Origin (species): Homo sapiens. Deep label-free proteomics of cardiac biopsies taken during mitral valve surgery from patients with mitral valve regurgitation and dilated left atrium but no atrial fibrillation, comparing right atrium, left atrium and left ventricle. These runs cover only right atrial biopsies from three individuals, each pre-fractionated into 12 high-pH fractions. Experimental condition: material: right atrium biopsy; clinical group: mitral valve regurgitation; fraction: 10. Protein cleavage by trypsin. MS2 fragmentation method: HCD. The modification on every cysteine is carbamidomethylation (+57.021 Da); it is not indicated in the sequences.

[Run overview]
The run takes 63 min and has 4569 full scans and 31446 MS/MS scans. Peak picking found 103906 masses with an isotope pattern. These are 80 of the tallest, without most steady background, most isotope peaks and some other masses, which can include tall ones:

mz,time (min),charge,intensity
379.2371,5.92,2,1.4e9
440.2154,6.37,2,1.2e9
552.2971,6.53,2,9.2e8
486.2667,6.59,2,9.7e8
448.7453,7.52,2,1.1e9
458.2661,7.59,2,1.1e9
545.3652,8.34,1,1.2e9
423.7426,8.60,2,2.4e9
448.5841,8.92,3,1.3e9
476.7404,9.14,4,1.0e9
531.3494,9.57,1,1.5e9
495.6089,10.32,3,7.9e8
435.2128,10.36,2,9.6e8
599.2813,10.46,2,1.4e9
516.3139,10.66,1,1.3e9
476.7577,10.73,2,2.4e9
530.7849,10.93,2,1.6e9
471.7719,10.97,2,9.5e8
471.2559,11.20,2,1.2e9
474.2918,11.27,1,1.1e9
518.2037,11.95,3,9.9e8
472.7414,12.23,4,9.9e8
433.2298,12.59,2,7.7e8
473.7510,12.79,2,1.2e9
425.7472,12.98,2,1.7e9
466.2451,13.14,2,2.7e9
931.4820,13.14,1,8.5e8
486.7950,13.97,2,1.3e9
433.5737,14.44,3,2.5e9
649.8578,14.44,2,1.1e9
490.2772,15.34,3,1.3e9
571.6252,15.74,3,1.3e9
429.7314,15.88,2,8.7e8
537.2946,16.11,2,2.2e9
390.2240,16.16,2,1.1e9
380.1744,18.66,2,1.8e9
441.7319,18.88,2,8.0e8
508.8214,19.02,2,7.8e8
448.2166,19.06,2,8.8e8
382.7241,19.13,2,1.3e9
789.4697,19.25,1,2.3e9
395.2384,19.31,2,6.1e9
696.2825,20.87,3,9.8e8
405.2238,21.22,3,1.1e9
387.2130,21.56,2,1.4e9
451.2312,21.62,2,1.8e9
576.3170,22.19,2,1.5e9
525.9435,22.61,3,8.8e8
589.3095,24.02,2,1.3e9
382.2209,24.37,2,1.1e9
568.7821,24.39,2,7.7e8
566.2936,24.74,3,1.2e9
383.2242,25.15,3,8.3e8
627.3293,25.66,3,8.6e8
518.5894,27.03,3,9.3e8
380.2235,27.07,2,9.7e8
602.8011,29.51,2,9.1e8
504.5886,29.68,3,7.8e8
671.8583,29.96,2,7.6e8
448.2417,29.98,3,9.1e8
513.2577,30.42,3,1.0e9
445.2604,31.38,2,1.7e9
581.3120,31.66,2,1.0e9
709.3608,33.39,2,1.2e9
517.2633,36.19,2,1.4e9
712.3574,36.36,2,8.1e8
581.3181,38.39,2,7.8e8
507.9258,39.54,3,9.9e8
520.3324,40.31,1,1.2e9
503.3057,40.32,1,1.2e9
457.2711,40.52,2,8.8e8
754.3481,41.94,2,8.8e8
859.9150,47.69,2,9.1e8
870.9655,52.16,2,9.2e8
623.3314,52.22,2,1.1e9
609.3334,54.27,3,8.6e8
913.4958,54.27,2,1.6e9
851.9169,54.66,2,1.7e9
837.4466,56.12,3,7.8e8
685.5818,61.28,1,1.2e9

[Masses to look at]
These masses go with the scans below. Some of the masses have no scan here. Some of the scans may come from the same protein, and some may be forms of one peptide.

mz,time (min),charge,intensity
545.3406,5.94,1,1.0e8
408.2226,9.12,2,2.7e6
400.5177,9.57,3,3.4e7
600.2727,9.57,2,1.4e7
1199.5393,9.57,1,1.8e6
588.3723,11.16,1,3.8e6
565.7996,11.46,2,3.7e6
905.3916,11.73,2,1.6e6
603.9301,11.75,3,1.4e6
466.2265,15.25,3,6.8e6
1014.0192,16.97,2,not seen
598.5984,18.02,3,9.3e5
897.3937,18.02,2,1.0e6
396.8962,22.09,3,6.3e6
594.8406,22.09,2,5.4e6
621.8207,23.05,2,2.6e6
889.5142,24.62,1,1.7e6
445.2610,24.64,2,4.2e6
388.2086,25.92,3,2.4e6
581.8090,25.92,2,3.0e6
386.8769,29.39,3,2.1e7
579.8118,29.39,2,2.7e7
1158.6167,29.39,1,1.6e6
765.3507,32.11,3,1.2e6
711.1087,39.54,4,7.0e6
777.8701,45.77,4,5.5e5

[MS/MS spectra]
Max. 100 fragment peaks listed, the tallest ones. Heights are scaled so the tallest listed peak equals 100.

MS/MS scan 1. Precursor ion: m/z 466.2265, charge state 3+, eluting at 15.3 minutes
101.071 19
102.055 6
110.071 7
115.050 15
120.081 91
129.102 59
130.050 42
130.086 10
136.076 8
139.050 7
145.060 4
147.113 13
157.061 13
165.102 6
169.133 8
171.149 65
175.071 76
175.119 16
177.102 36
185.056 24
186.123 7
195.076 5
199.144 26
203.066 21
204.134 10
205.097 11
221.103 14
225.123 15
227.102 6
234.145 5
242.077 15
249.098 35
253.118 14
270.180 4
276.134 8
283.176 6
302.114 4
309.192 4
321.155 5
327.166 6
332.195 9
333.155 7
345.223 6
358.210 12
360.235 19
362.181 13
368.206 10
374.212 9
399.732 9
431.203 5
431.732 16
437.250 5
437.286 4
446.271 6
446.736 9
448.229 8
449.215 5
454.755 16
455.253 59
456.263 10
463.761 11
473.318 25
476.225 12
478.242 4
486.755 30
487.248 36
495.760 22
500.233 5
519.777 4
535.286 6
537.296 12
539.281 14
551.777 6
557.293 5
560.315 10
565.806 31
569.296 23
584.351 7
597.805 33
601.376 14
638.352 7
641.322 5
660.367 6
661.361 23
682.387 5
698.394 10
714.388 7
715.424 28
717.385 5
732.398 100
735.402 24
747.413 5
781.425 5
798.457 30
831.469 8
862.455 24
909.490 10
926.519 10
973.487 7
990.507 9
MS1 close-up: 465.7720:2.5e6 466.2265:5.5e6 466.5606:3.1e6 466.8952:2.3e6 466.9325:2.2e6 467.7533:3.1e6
Fragment annotation:
m/z 101.071: imm. Q
m/z 120.081: imm. F
m/z 129.102: y1-H2O
m/z 130.086: y1-NH3
m/z 147.113: y1
m/z 175.071: a2
m/z 185.056: b2-H2O
m/z 186.123: y2-H2O
m/z 203.066: b2
m/z 204.134: y2
m/z 242.077: b3-H2O
m/z 333.155: internal GFQ
m/z 358.210: y6++
m/z 360.235: y3
m/z 399.732: y7-CH4SO++
m/z 431.732: y7++
m/z 463.761: y8-CH4SO++
m/z 473.318: y4
m/z 487.248: y8-NH3++
m/z 495.760: y8++
m/z 537.296: y9-CH4SO++
m/z 565.806: y10-CH4SO++
m/z 569.296: y9++
m/z 584.351: y5-NH3
m/z 597.805: y10++
m/z 601.376: y5
m/z 641.322: y11++
m/z 698.394: y6-NH3
m/z 715.424: y6
m/z 798.457: y7-CH4SO
m/z 862.455: y7
m/z 926.519: y8-CH4SO
m/z 973.487: y8-NH3
m/z 990.507: y8
Interpretation: DSGFQM(+15.99)NQLRGK
Reliability: 99%
Alternatives: n/a

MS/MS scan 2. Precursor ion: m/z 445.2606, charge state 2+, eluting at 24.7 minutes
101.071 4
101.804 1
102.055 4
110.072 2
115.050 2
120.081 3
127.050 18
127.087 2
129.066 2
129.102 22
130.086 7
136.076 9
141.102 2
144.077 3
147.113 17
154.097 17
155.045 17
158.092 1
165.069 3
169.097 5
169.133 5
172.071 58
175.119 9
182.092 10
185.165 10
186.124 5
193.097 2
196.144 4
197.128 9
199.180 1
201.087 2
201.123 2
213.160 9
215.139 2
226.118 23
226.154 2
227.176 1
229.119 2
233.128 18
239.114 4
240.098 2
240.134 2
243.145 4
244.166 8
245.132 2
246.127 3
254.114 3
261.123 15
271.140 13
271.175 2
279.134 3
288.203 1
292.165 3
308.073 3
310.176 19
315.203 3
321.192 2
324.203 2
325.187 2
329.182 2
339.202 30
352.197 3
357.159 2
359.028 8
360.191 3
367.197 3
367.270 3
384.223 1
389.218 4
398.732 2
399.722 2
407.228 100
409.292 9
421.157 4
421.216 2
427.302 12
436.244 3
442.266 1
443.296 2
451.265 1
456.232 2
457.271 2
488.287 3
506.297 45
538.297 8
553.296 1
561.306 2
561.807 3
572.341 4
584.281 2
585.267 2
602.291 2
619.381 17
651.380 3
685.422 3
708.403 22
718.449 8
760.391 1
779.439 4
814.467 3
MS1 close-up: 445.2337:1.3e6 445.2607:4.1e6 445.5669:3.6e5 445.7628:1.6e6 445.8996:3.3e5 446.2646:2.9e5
Fragment annotation:
m/z 129.102: y1-H2O
m/z 130.086: y1-NH3
m/z 136.076: imm. Y
m/z 144.077: a2
m/z 147.113: y1
m/z 155.045: b2-NH3
m/z 169.133: internal VP-CO
m/z 172.071: b2
m/z 185.165: internal VI-CO
m/z 197.128: internal VP
m/z 213.160: internal VI
m/z 233.128: internal PY-CO
m/z 243.145: a3
m/z 254.114: b3-NH3
m/z 261.123: internal PY
m/z 271.140: b3
m/z 292.165: y2-H2O
m/z 310.176: y2
m/z 360.191: internal VPY
m/z 367.197: b4-NH3
m/z 384.223: b4
m/z 389.218: y3-H2O
m/z 407.228: y3
m/z 488.287: y4-H2O
m/z 506.297: y4
m/z 619.381: y5
m/z 718.449: y6
Interpretation: GNVIVPYK
Reliability: 99%
Alternatives: n/a
Probably co-isolated: M(+15.99)CLVEIEKAPK (3+, m/z 445.23): y2 244.166, b2 308.073, y3 315.203, b3 421.157, y4 443.296, y5 572.341, y6 685.422, y7 814.467

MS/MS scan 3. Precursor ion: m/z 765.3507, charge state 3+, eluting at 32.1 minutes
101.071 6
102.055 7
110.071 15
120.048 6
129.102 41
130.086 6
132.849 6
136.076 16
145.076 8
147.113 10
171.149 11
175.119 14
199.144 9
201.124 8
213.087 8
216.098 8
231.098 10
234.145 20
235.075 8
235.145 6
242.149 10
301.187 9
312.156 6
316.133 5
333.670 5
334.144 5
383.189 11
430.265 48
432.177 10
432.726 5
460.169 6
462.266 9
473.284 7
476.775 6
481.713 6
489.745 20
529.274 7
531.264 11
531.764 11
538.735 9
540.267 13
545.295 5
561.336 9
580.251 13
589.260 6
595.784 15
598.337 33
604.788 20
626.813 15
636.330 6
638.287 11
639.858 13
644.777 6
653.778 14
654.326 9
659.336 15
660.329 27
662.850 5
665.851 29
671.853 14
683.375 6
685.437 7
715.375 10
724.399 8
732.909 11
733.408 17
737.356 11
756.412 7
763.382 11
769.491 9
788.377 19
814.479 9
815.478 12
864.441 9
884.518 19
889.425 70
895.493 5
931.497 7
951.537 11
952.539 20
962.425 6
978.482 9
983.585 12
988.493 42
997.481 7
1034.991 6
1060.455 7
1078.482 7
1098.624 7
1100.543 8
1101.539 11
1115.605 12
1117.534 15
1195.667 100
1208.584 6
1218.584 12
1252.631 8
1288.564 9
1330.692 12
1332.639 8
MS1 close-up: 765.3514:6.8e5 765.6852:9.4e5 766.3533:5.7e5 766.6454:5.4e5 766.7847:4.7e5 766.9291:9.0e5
Fragment annotation:
m/z 102.055: imm. E
m/z 110.071: imm. H
m/z 129.102: y1-H2O
m/z 130.086: y1-NH3
m/z 147.113: y1
m/z 234.145: y2
m/z 312.156: internal DPV
m/z 383.189: b7-H3PO4++
m/z 430.265: y4
m/z 432.177: b7++
m/z 432.726: b8-H3PO4++
m/z 460.169: internal TEND
m/z 481.713: b8++
m/z 489.745: b9-H3PO4++
m/z 538.735: b9++
m/z 540.267: b10-H3PO4++
m/z 545.295: y5
m/z 580.251: b10-H2O++
m/z 589.260: b10++
m/z 604.788: b11-H3PO4++
m/z 636.330: b6-H3PO4
m/z 644.777: b11-H2O++
m/z 653.778: b11++
m/z 654.326: b12-H3PO4++
m/z 659.336: y6
m/z 788.377: y7
m/z 864.441: b8-H3PO4
m/z 889.425: y8
m/z 962.425: b8
m/z 978.482: b9-H3PO4
m/z 988.493: y9
m/z 1117.534: y10
m/z 1208.584: b11-H3PO4
m/z 1218.584: y11
m/z 1332.639: y12
Interpretation: KAVS(+79.97)MHEVNTEVTENDPVSK
Reliability: 90%
Alternatives: n/a

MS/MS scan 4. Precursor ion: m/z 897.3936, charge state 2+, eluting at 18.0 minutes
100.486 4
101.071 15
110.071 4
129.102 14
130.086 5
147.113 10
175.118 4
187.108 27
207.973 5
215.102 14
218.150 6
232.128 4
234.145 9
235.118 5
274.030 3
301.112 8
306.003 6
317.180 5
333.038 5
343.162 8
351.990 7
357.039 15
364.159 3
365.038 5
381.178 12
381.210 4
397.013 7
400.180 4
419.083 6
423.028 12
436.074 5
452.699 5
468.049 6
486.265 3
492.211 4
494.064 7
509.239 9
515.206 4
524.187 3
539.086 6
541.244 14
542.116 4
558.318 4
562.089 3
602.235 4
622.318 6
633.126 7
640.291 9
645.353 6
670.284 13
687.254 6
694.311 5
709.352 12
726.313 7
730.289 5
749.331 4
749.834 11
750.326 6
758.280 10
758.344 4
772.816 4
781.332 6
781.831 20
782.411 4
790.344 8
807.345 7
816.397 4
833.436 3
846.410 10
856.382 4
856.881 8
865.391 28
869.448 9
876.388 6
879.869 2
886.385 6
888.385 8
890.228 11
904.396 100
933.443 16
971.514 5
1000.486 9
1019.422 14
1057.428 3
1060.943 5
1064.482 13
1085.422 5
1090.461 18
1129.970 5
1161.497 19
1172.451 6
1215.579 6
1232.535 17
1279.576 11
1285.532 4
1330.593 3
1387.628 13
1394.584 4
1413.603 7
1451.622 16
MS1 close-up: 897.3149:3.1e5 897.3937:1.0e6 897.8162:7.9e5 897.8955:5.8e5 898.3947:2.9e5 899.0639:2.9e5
Fragment annotation:
m/z 101.071: imm. Q
m/z 110.071: imm. H
m/z 129.102: y1-H2O
m/z 130.086: y1-NH3
m/z 147.113: y1
m/z 187.108: a2
m/z 215.102: b2
m/z 234.145: y2
m/z 301.112: internal QGD
m/z 317.180: y3-CH4SO
m/z 343.162: b3
m/z 364.159: y3-NH3
m/z 381.178: y3
m/z 400.180: b4
m/z 492.211: y4-NH3
m/z 509.239: y4
m/z 515.206: b5
m/z 602.235: b6
m/z 622.318: y5
m/z 640.291: y11++
m/z 645.353: y6-CH4SO
m/z 694.311: y13-CH4SO++
m/z 709.352: y6
m/z 726.313: y13++
m/z 730.289: b7
m/z 758.344: y14-CH4SO++
m/z 781.332: y14-H2O++
m/z 781.831: y14-NH3++
m/z 782.411: y7-CH4SO
m/z 790.344: y14++
m/z 846.410: y7
m/z 865.391: precursor-CH4SO++
m/z 869.448: y8-CH4SO
m/z 888.385: precursor-H2O++
m/z 933.443: y8
m/z 1000.486: y9-CH4SO
m/z 1057.428: a10
m/z 1064.482: y9
m/z 1085.422: b10
m/z 1172.451: b11
m/z 1215.579: y11-CH4SO
m/z 1279.576: y11
m/z 1285.532: b12
m/z 1330.593: y12-CH4SO
m/z 1387.628: y13-CH4SO
m/z 1394.584: y12
m/z 1413.603: b13
m/z 1451.622: y13
Interpretation: DVQGDSQMSHSLQM(+15.99)SK
Reliability: 99%
Alternatives: n/a

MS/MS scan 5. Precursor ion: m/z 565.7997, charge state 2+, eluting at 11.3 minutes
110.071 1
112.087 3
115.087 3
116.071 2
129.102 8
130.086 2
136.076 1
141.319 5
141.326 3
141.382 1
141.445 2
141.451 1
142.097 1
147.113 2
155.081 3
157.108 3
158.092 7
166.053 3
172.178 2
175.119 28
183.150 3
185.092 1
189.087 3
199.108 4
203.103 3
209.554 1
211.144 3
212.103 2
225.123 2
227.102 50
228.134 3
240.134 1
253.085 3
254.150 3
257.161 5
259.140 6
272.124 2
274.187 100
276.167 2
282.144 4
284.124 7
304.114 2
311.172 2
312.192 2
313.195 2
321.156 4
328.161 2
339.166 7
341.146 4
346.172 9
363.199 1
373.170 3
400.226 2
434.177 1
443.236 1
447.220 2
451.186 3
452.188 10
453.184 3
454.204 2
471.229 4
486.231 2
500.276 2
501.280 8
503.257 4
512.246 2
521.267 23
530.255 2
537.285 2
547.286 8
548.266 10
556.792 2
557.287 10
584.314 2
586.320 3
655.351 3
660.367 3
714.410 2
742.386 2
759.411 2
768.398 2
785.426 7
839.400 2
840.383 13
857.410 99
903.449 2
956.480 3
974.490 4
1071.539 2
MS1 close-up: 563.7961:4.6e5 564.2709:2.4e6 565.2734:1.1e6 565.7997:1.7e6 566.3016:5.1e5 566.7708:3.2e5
Fragment annotation:
m/z 112.087: imm. R-NH3
m/z 157.108: y1-H2O
m/z 158.092: y1-NH3
m/z 175.119: y1
m/z 257.161: y2-NH3
m/z 274.187: y2
m/z 373.170: internal ASDV
m/z 443.236: a4
m/z 454.204: b4-NH3
m/z 471.229: b4
m/z 530.255: y5-NH3
m/z 547.286: y5
m/z 556.792: precursor-H2O++
m/z 557.287: precursor-NH3++
m/z 584.314: b5
m/z 655.351: b6
m/z 660.367: y6
m/z 742.386: b7
m/z 839.400: b8-H2O
m/z 840.383: b8-NH3
m/z 857.410: b8
m/z 903.449: y8
m/z 956.480: b9
m/z 974.490: y9
Interpretation: RANELASDVR
Reliability: 99%
Alternatives: n/a

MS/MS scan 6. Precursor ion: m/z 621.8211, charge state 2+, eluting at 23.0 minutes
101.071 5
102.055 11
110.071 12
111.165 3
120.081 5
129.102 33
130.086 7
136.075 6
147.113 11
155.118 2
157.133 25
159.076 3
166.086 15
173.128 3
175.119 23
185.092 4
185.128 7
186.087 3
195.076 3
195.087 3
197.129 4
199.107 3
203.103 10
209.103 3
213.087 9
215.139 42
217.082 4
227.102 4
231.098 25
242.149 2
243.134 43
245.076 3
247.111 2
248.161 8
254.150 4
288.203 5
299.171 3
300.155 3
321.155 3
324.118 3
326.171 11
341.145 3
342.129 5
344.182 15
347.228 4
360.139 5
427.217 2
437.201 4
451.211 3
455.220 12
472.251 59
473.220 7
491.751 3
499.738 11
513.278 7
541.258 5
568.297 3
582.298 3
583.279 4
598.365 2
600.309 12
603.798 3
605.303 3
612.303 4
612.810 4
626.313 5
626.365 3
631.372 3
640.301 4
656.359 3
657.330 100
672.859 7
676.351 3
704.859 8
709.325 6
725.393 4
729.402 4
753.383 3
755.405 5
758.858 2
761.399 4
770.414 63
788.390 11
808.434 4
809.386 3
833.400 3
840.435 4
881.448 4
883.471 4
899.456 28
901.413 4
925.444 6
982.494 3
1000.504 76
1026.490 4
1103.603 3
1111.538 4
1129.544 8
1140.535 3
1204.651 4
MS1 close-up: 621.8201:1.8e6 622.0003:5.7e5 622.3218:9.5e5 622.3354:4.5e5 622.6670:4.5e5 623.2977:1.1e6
Fragment annotation:
m/z 101.071: imm. Q
m/z 102.055: imm. E
m/z 175.119: y1
m/z 186.087: internal GQ
m/z 203.103: internal ET-CO
m/z 213.087: internal ET-H2O
m/z 215.139: a2
m/z 231.098: internal ET
m/z 243.134: b2
m/z 299.171: internal LGQ
m/z 300.155: internal ELG
m/z 326.171: b3-H2O
m/z 342.129: internal ETE-H2O
m/z 344.182: b3
m/z 360.139: internal ETE
m/z 472.251: y4
m/z 473.220: b4
m/z 491.751: y9-H2O++
m/z 568.297: b5-H2O
m/z 582.298: y5-H2O
m/z 583.279: y5-NH3
m/z 600.309: y5
m/z 612.810: precursor-H2O++
m/z 640.301: y6-NH3
m/z 657.330: y6
m/z 753.383: b7-H2O
m/z 770.414: y7
m/z 881.448: y8-H2O
m/z 899.456: y8
m/z 982.494: y9-H2O
m/z 1000.504: y9
m/z 1111.538: y10-H2O
m/z 1129.544: y10
Interpretation: LETELGQPAER
Reliability: 99%
Alternatives: n/a

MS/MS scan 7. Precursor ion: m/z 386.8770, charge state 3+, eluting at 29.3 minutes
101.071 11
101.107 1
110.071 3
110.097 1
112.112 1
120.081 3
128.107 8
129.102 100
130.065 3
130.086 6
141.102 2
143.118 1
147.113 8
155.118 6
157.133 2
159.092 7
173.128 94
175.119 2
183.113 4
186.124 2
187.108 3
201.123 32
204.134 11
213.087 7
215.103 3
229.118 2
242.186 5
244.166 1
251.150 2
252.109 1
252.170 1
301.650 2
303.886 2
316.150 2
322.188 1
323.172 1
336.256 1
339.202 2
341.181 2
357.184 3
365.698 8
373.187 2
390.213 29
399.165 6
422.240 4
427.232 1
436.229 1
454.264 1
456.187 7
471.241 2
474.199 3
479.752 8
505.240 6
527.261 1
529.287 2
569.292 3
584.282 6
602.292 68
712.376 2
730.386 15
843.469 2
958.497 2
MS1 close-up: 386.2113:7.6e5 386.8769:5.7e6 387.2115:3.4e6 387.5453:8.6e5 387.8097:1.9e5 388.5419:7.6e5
Fragment annotation:
m/z 101.107: imm. K
m/z 129.102: y1-H2O
m/z 130.086: y1-NH3
m/z 147.113: y1
m/z 159.092: imm. W
m/z 173.128: a2
m/z 183.113: b2-H2O
m/z 186.124: y2-H2O
m/z 187.108: y2-NH3
m/z 201.123: b2
m/z 204.134: y2
m/z 213.087: internal PD
m/z 215.103: internal VD
m/z 229.118: internal DL
m/z 242.186: internal LK
m/z 301.650: y5++
m/z 316.150: b3
m/z 341.181: internal KPD
m/z 357.184: y6-NH3++
m/z 365.698: y6++
m/z 373.187: y3-NH3
m/z 390.213: y3
m/z 399.165: internal PDW
m/z 422.240: y7++
m/z 454.264: internal DLKP
m/z 456.187: internal PDWG
m/z 471.241: y8-NH3++
m/z 479.752: y8++
m/z 505.240: y4
m/z 527.261: internal KPDW
m/z 529.287: y9++
m/z 584.282: y5-H2O
m/z 602.292: y5
m/z 712.376: y6-H2O
m/z 730.386: y6
m/z 843.469: y7
m/z 958.497: y8
Interpretation: TVDLKPDWGK
Reliability: 99%
Alternatives: n/a

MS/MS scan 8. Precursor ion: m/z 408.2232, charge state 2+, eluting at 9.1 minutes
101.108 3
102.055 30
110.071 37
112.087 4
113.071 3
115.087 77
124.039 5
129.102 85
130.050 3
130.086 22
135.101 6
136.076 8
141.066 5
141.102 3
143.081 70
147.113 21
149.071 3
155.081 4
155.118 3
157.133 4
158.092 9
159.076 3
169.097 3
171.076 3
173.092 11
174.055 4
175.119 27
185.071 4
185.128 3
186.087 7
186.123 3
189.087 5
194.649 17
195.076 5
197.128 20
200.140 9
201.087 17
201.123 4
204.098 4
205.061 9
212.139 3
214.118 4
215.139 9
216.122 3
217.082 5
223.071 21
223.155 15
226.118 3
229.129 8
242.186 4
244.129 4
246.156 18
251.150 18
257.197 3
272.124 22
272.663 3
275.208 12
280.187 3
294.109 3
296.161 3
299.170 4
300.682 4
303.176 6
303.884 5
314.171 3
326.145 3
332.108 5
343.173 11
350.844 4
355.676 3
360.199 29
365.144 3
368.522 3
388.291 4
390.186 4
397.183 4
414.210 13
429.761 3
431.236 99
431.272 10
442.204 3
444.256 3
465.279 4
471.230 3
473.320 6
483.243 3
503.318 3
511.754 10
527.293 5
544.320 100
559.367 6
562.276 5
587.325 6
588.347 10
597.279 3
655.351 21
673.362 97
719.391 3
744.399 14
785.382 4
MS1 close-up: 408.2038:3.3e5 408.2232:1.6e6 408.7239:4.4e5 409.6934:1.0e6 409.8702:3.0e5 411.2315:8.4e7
Fragment annotation:
m/z 102.055: imm. E
m/z 112.087: imm. R-NH3
m/z 115.087: a2
m/z 143.081: b2
m/z 157.133: internal LA-CO
m/z 158.092: y1-NH3
m/z 173.092: internal AE-CO
m/z 175.119: y1
m/z 185.128: internal LA
m/z 186.087: internal AN
m/z 201.087: internal AE
m/z 216.122: y4++
m/z 229.129: y2-NH3
m/z 244.129: a3
m/z 246.156: y2
m/z 272.124: b3
m/z 272.663: y5++
m/z 296.161: internal AEL-H2O
m/z 299.170: internal LAN
m/z 314.171: internal AEL
m/z 343.173: y3-NH3
m/z 360.199: y3
m/z 414.210: y4-NH3
m/z 431.236: y4
m/z 527.293: y5-NH3
m/z 544.320: y5
m/z 655.351: y6-H2O
m/z 673.362: y6
m/z 744.399: y7
Interpretation: AAELANAR
Reliability: 99%
Alternatives: n/a

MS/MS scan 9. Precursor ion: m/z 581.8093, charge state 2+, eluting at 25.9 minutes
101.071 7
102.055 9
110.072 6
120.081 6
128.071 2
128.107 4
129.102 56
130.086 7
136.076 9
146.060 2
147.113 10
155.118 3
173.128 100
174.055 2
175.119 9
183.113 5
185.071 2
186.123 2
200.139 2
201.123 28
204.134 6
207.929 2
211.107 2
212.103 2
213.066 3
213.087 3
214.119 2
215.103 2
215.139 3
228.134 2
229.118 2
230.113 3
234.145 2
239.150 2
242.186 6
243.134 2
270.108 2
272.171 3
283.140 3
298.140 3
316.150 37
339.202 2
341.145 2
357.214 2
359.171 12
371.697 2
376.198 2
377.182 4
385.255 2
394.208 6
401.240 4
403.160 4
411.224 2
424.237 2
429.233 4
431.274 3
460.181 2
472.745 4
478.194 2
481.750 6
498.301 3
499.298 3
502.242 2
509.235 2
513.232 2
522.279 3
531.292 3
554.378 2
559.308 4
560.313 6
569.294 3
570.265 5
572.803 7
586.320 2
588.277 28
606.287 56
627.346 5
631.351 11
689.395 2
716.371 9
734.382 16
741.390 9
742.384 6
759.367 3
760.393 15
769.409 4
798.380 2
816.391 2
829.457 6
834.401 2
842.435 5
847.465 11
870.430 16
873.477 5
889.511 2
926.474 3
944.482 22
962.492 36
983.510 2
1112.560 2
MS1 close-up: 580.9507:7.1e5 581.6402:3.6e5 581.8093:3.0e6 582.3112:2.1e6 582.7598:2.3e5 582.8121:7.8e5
Against scan 7, the neutral mass is about 3.99 Da heavier. The peaks in common include scan 7's b2, b3, y1 and y2. Shifted by that mass: that scan's y3 to 394.208, y4 to 509.235, y5 to 606.287, y6 to 734.382, y7 to 847.465.
Fragment annotation:
m/z 129.102: y1-H2O
m/z 130.086: y1-NH3
m/z 147.113: y1
m/z 173.128: a2
m/z 183.113: b2-H2O
m/z 186.123: y2-H2O
m/z 201.123: b2
m/z 204.134: y2
m/z 213.087: internal PD
m/z 215.103: internal VD
m/z 229.118: internal DL
m/z 242.186: internal LK
m/z 298.140: b3-H2O
m/z 316.150: b3
m/z 357.214: internal DLK
m/z 376.198: b7-H2O++
m/z 377.182: y3-NH3
m/z 394.208: y3
m/z 401.240: a4
m/z 403.160: internal PDW(+3.99)
m/z 411.224: b4-H2O
m/z 424.237: y7++
m/z 429.233: b4
m/z 460.181: internal PDW(+3.99)G
m/z 472.745: y8-H2O++
m/z 481.750: y8++
m/z 509.235: y4
m/z 522.279: y9-H2O++
m/z 572.803: precursor-H2O++
m/z 588.277: y5-H2O
m/z 606.287: y5
m/z 716.371: y6-H2O
m/z 734.382: y6
m/z 769.409: b7
m/z 829.457: y7-H2O
m/z 847.465: y7
m/z 944.482: y8-H2O
m/z 962.492: y8
Interpretation: TVDLKPDW(+3.99)GK
Reliability: 90%
Alternatives: n/a

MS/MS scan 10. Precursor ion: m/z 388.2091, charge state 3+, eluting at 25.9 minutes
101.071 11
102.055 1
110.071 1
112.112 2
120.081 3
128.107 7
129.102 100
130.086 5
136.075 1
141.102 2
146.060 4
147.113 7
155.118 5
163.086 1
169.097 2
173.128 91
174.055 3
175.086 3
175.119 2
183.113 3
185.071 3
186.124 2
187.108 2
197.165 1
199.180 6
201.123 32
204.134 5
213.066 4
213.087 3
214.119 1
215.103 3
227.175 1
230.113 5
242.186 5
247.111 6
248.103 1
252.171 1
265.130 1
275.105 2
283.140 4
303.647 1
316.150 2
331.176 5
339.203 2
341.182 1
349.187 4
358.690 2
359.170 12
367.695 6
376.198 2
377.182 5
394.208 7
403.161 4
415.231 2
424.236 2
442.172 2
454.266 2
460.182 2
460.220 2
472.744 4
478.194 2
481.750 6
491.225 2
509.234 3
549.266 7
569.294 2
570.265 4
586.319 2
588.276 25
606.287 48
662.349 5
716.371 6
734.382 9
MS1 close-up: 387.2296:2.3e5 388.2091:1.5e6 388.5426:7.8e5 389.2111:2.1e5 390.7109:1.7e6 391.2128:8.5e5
The same neutral mass as scan 9, in a different charge state and at about the same time. Shared peaks include scan 9's y1, y2, y3, y4, y5, y6, y7++ and y8++.
Fragment annotation:
m/z 129.102: y1-H2O
m/z 130.086: y1-NH3
m/z 147.113: y1
m/z 173.128: a2
m/z 183.113: b2-H2O
m/z 186.124: y2-H2O
m/z 187.108: y2-NH3
m/z 201.123: b2
m/z 204.134: y2
m/z 213.087: internal PD
m/z 215.103: internal VD
m/z 242.186: internal LK
m/z 248.103: internal W(+3.99)G
m/z 303.647: y5++
m/z 316.150: b3
m/z 341.182: internal KPD
m/z 358.690: y6-H2O++
m/z 367.695: y6++
m/z 376.198: y3-H2O
m/z 377.182: y3-NH3
m/z 394.208: y3
m/z 403.161: internal PDW(+3.99)
m/z 415.231: y7-H2O++
m/z 424.236: y7++
m/z 454.266: internal DLKP
m/z 460.182: internal PDW(+3.99)G
m/z 472.744: y8-H2O++
m/z 481.750: y8++
m/z 491.225: y4-H2O
m/z 509.234: y4
m/z 588.276: y5-H2O
m/z 606.287: y5
m/z 716.371: y6-H2O
m/z 734.382: y6
Interpretation: TVDLKPDW(+3.99)GK
Reliability: 90%
Alternatives: n/a

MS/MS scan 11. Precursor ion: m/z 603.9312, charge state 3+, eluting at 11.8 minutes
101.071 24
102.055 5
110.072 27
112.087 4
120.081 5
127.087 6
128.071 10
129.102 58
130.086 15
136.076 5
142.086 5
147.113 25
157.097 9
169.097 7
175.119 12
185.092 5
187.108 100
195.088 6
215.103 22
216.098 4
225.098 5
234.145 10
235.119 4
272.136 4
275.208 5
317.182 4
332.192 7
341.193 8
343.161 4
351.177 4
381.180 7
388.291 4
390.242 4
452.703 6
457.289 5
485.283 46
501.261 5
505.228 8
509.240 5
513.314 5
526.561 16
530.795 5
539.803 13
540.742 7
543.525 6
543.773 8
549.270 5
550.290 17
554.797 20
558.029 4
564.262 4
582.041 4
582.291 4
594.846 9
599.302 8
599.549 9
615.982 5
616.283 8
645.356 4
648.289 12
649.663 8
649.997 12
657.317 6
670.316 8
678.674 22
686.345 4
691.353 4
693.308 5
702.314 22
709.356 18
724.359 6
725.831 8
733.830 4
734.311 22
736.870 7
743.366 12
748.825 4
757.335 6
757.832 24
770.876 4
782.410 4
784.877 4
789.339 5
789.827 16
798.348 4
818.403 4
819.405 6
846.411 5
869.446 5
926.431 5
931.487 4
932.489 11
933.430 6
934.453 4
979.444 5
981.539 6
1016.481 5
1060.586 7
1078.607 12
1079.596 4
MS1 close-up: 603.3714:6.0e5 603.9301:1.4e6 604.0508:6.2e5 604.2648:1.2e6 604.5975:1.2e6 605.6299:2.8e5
Relative to scan 4, the neutral mass is about 16.00 Da heavier. Recurring here: scan 4's b2, b3, y1, y2, y3, y4, y6 and y7. Moved by the same mass, divided by the ion's charge: that scan's y11++ to 648.289, y13++ to 734.311, y14++ to 798.348.
Fragment annotation:
m/z 101.071: imm. Q
m/z 110.072: imm. H
m/z 129.102: y1-H2O
m/z 130.086: y1-NH3
m/z 147.113: y1
m/z 187.108: a2
m/z 215.103: b2
m/z 234.145: y2
m/z 317.182: y3-CH4SO
m/z 343.161: b3
m/z 381.180: y3
m/z 509.240: y4
m/z 540.742: y9++
m/z 645.356: y6-CH4SO
m/z 648.289: y11++
m/z 691.353: y6-H2O
m/z 702.314: y13-CH4SO++
m/z 709.356: y6
m/z 734.311: y13++
m/z 782.410: y7-CH4SO
m/z 789.339: y14-H2O++
m/z 789.827: y14-NH3++
m/z 798.348: y14++
m/z 846.411: y7
m/z 869.446: y8-CH4SO
m/z 1016.481: y9-CH4SO
Interpretation: DVQGDSQM(+15.99)SHSLQM(+15.99)SK
Reliability: 99%
Alternatives: n/a

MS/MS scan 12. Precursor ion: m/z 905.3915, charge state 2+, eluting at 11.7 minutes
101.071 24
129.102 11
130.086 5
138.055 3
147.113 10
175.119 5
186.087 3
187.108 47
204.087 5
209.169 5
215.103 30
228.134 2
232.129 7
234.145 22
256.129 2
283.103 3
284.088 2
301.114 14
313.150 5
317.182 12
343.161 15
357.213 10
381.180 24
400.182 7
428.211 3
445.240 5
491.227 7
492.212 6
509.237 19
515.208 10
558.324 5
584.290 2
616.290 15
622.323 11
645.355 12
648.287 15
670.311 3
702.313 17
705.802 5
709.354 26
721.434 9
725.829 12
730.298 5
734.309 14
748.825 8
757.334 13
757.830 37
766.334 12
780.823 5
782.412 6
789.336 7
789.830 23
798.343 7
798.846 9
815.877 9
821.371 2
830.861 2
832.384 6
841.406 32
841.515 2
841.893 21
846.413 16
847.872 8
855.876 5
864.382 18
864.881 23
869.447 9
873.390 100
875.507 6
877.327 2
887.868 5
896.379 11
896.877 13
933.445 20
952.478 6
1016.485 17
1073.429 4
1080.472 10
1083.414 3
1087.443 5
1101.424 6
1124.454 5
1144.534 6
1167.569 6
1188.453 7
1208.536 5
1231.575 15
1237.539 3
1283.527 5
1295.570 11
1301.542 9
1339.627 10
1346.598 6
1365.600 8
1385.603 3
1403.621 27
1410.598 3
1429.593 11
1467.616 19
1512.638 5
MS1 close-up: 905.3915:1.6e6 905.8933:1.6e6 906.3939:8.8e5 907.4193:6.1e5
The same neutral mass as scan 11, at another charge and at about the same time. The peaks in common include scan 11's y2, y3, y4, y6, y7, y11++, y13++ and y14++.
Fragment annotation:
m/z 101.071: imm. Q
m/z 129.102: y1-H2O
m/z 130.086: y1-NH3
m/z 147.113: y1
m/z 186.087: internal QG
m/z 187.108: a2
m/z 215.103: b2
m/z 228.134: internal VQ
m/z 234.145: y2
m/z 301.114: internal QGD
m/z 317.182: y3-CH4SO
m/z 343.161: b3
m/z 381.180: y3
m/z 400.182: b4
m/z 445.240: y4-CH4SO
m/z 491.227: y4-H2O
m/z 492.212: y4-NH3
m/z 509.237: y4
m/z 515.208: b5
m/z 558.324: y5-CH4SO
m/z 616.290: y11-CH4SO++
m/z 622.323: y5
m/z 645.355: y6-CH4SO
m/z 648.287: y11++
m/z 702.313: y13-CH4SO++
m/z 705.802: y12++
m/z 709.354: y6
m/z 730.298: b7
m/z 734.309: y13++
m/z 782.412: y7-CH4SO
m/z 789.336: y14-H2O++
m/z 789.830: y14-NH3++
m/z 798.343: y14++
m/z 798.846: y14++ isotope
m/z 815.877: y15-CH4SO++
m/z 846.413: y7
m/z 847.872: y15++
m/z 869.447: y8-CH4SO
m/z 873.390: precursor-CH4SO++
m/z 877.327: b8
m/z 896.379: precursor-H2O++
m/z 896.877: precursor-NH3++
m/z 933.445: y8
m/z 1016.485: y9-CH4SO
m/z 1073.429: a10
m/z 1080.472: y9
m/z 1083.414: b10-H2O
m/z 1101.424: b10
m/z 1124.454: b11-CH4SO
m/z 1144.534: y10-CH4SO
m/z 1188.453: b11
m/z 1208.536: y10
m/z 1231.575: y11-CH4SO
m/z 1237.539: b12-CH4SO
m/z 1283.527: b12-H2O
m/z 1295.570: y11
m/z 1301.542: b12
m/z 1346.598: y12-CH4SO
m/z 1365.600: b13-CH4SO
m/z 1403.621: y13-CH4SO
m/z 1410.598: y12
m/z 1429.593: b13
m/z 1467.616: y13
m/z 1512.638: b14-CH4SO
Interpretation: DVQGDSQM(+15.99)SHSLQM(+15.99)SK
Reliability: 99%
Alternatives: n/a

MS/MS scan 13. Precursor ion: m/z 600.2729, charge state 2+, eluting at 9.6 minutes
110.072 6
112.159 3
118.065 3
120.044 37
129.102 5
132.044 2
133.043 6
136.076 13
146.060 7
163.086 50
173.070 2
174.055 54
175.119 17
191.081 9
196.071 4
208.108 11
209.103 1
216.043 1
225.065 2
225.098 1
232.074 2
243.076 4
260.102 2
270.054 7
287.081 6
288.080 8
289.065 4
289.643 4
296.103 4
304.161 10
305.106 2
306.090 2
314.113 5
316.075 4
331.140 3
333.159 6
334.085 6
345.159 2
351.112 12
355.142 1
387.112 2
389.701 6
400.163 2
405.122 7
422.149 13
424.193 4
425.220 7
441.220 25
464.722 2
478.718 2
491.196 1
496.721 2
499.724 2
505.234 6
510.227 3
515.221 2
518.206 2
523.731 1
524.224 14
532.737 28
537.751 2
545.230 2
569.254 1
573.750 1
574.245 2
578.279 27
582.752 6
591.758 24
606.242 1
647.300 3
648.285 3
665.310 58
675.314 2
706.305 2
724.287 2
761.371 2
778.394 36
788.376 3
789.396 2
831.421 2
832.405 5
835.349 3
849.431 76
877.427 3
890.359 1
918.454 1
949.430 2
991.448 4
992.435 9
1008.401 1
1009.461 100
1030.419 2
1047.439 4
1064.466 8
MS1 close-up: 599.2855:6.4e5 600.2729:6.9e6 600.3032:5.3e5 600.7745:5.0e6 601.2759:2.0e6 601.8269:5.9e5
Fragment annotation:
m/z 110.072: imm. H
m/z 133.043: imm. C(cam)
m/z 163.086: a1
m/z 175.119: y1
m/z 225.098: internal SH
m/z 232.074: internal CA
m/z 289.643: y4++
m/z 304.161: y2
m/z 333.159: y5++
m/z 345.159: internal CAL
m/z 351.112: b2
m/z 389.701: y6++
m/z 422.149: b3
m/z 424.193: y3-NH3
m/z 425.220: y7++
m/z 441.220: y3
m/z 491.196: internal SHHE
m/z 496.721: y8-NH3++
m/z 505.234: y8++
m/z 578.279: y4
m/z 591.758: precursor-NH3++
m/z 647.300: y5-H2O
m/z 648.285: y5-NH3
m/z 665.310: y5
m/z 761.371: y6-NH3
m/z 778.394: y6
m/z 831.421: y7-H2O
m/z 832.405: y7-NH3
m/z 849.431: y7
m/z 991.448: y8-H2O
m/z 992.435: y8-NH3
m/z 1009.461: y8
Interpretation: W(+3.99)CALSHHER
Reliability: 90%
Alternatives: n/a

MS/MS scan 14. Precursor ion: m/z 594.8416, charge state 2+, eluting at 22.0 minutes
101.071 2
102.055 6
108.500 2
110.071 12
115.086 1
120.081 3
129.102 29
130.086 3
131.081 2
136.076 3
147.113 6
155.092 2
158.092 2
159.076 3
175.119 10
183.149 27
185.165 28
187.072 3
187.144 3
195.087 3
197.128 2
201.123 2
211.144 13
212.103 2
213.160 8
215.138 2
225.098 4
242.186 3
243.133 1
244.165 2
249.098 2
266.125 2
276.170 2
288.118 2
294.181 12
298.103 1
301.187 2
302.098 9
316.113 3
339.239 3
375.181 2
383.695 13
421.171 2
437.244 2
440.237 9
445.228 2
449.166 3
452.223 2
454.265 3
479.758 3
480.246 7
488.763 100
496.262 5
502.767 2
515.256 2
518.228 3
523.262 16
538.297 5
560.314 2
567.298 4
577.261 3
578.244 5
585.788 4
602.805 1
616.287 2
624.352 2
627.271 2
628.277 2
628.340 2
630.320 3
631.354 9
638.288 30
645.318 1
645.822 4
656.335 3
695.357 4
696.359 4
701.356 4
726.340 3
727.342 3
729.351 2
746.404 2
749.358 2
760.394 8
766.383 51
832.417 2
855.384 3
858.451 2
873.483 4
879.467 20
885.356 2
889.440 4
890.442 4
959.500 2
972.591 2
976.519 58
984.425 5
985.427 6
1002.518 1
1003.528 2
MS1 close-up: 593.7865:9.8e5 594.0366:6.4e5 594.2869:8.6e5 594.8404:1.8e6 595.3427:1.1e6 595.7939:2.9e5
Fragment annotation:
m/z 136.076: imm. Y
m/z 158.092: y1-NH3
m/z 159.076: internal DA-CO
m/z 175.119: y1
m/z 183.149: internal PL-CO
m/z 185.165: a2
m/z 187.072: internal DA
m/z 211.144: internal PL
m/z 213.160: b2
m/z 242.186: internal LK
m/z 339.239: internal PLK
m/z 375.181: y6-NH3++
m/z 383.695: y6++
m/z 440.237: y7++
m/z 452.223: y3
m/z 454.265: internal PLKD
m/z 479.758: y8-H2O++
m/z 480.246: y8-NH3++
m/z 488.763: y8++
m/z 523.262: y4
m/z 538.297: y9++
m/z 638.288: y5
m/z 749.358: y6-NH3
m/z 766.383: y6
m/z 879.467: y7
m/z 959.500: y8-NH3
m/z 976.519: y8
Interpretation: LVPLKDANYR
Reliability: 99%
Alternatives: n/a
Probably co-isolated: VPREEDEEVSAELGHQAPSHR (4+, m/z 593.79): b2 197.128, y4 496.262, y5 567.298, y6 695.357, b6 726.340, y7 832.417, b7 855.384, y8 889.440, b8 984.425, y9 1002.518

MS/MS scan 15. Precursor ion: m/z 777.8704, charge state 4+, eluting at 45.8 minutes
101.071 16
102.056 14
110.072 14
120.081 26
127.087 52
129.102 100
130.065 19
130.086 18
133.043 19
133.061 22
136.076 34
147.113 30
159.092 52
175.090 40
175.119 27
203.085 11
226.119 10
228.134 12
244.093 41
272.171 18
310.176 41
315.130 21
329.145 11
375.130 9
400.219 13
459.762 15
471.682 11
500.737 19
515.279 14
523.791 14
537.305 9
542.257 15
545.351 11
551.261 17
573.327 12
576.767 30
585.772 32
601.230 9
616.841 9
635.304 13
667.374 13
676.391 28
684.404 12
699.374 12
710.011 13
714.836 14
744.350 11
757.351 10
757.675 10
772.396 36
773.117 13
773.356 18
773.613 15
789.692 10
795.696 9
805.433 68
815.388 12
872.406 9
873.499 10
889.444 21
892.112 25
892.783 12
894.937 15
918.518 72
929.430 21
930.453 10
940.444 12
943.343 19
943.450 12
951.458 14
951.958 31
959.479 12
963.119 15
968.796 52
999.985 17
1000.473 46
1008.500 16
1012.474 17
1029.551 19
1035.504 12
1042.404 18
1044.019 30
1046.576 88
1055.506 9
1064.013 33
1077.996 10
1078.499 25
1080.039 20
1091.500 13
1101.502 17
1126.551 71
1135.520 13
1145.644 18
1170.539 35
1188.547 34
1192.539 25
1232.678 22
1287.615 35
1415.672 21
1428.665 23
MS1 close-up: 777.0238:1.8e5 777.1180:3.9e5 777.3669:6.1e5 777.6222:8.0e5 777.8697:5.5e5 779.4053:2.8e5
Fragment annotation: no assignments
Interpretation: no confident match

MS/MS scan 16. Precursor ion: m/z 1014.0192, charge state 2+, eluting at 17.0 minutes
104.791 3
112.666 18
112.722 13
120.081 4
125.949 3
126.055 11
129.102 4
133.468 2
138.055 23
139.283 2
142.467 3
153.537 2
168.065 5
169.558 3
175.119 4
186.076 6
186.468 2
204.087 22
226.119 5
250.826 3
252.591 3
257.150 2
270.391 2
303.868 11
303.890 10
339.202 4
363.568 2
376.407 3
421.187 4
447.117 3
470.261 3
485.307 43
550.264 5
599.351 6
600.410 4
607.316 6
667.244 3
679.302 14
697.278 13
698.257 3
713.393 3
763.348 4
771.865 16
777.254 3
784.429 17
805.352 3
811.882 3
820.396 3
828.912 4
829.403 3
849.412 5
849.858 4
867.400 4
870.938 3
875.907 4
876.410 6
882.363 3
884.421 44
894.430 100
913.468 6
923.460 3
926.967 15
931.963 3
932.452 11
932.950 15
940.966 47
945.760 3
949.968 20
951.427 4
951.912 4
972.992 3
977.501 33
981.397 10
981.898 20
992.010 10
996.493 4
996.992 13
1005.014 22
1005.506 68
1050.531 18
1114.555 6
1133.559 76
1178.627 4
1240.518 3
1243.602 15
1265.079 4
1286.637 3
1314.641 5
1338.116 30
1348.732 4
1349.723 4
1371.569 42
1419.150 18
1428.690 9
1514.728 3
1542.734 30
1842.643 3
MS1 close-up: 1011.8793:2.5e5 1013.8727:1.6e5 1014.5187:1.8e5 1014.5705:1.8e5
Fragment annotation:
m/z 129.102: y1-H2O
m/z 226.119: internal PQ
m/z 339.202: internal PQL
m/z 485.307: y4
m/z 550.264: b4
m/z 599.351: y5
m/z 679.302: b5
m/z 713.393: y6
m/z 763.348: b13-NH3++
m/z 771.865: b13++
m/z 784.429: y7
m/z 811.882: b14-NH3++
m/z 820.396: b14++
m/z 849.412: b7
m/z 875.907: b15-NH3++
m/z 876.410: b15-NH3++ isotope
m/z 884.421: b15++
m/z 913.468: y8
m/z 926.967: y16-H2O++
m/z 931.963: b16-H2O++
m/z 932.452: b16-NH3++
m/z 932.950: b16-NH3++ isotope
m/z 940.966: b16++
m/z 977.501: b8
m/z 1005.014: precursor-H2O++
m/z 1005.506: precursor-NH3++
m/z 1050.531: y9
m/z 1114.555: b9
m/z 1178.627: y10
m/z 1243.602: b10
m/z 1314.641: b11
m/z 1348.732: y12
m/z 1428.690: b12
m/z 1514.728: a13
m/z 1542.734: b13
Interpretation: RTYEEGLKHEANNPQLK
Reliability: 99%
Alternatives: n/a

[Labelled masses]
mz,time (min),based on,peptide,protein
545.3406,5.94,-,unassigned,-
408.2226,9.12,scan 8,AAELANAR,NRAP
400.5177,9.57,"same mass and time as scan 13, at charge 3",W(+3.99)CALSHHER,TF
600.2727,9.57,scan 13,W(+3.99)CALSHHER,TF
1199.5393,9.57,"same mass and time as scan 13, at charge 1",W(+3.99)CALSHHER,TF
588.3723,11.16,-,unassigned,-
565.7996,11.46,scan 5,RANELASDVR,NRAP
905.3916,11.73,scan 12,DVQGDSQM(+15.99)SHSLQM(+15.99)SK,NRAP
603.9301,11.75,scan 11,DVQGDSQM(+15.99)SHSLQM(+15.99)SK,NRAP
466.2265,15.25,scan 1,DSGFQM(+15.99)NQLRGK,TF
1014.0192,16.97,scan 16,RTYEEGLKHEANNPQLK,STIP1
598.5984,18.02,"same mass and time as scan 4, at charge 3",DVQGDSQMSHSLQM(+15.99)SK,NRAP
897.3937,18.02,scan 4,DVQGDSQMSHSLQM(+15.99)SK,NRAP
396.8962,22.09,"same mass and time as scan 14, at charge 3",LVPLKDANYR,NRAP
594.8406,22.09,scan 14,LVPLKDANYR,NRAP
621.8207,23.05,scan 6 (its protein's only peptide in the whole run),LETELGQPAER,SBF1 (rests on one peptide)
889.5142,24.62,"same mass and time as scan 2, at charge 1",GNVIVPYK,SLC8A1
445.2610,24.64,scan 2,GNVIVPYK,SLC8A1
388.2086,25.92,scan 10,TVDLKPDW(+3.99)GK,STIP1
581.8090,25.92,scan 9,TVDLKPDW(+3.99)GK,STIP1
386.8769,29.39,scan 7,TVDLKPDWGK,STIP1
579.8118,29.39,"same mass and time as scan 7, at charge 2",TVDLKPDWGK,STIP1
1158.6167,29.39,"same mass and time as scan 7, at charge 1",TVDLKPDWGK,STIP1
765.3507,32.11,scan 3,KAVS(+79.97)MHEVNTEVTENDPVSK,SLC8A1
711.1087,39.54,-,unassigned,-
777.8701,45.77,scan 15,unassigned,-

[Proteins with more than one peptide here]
- Scans 1 and 13: 2 peptides of Serotransferrin (TF, P02787). These scans cover residues 123-134 and 363-371 of its 698 residues.
- Scans 2 and 3: 2 peptides of Sodium/calcium exchanger 1 (SLC8A1, P32418). These scans cover residues 389-408 and 568-575 of its 973 residues.
- Scans 4, 5, 8, 11, 12 and 14: 4 peptides of Nebulin-related-anchoring protein (NRAP, Q86VF7). These scans cover residues 254-263, 471-480, 838-853 and 1681-1688 of its 1730 residues.
- Scans 7, 9, 10 and 16: 2 peptides of Stress-induced-phosphoprotein 1 (STIP1, P31948). These scans cover residues 64-73 and 93-109 of its 543 residues.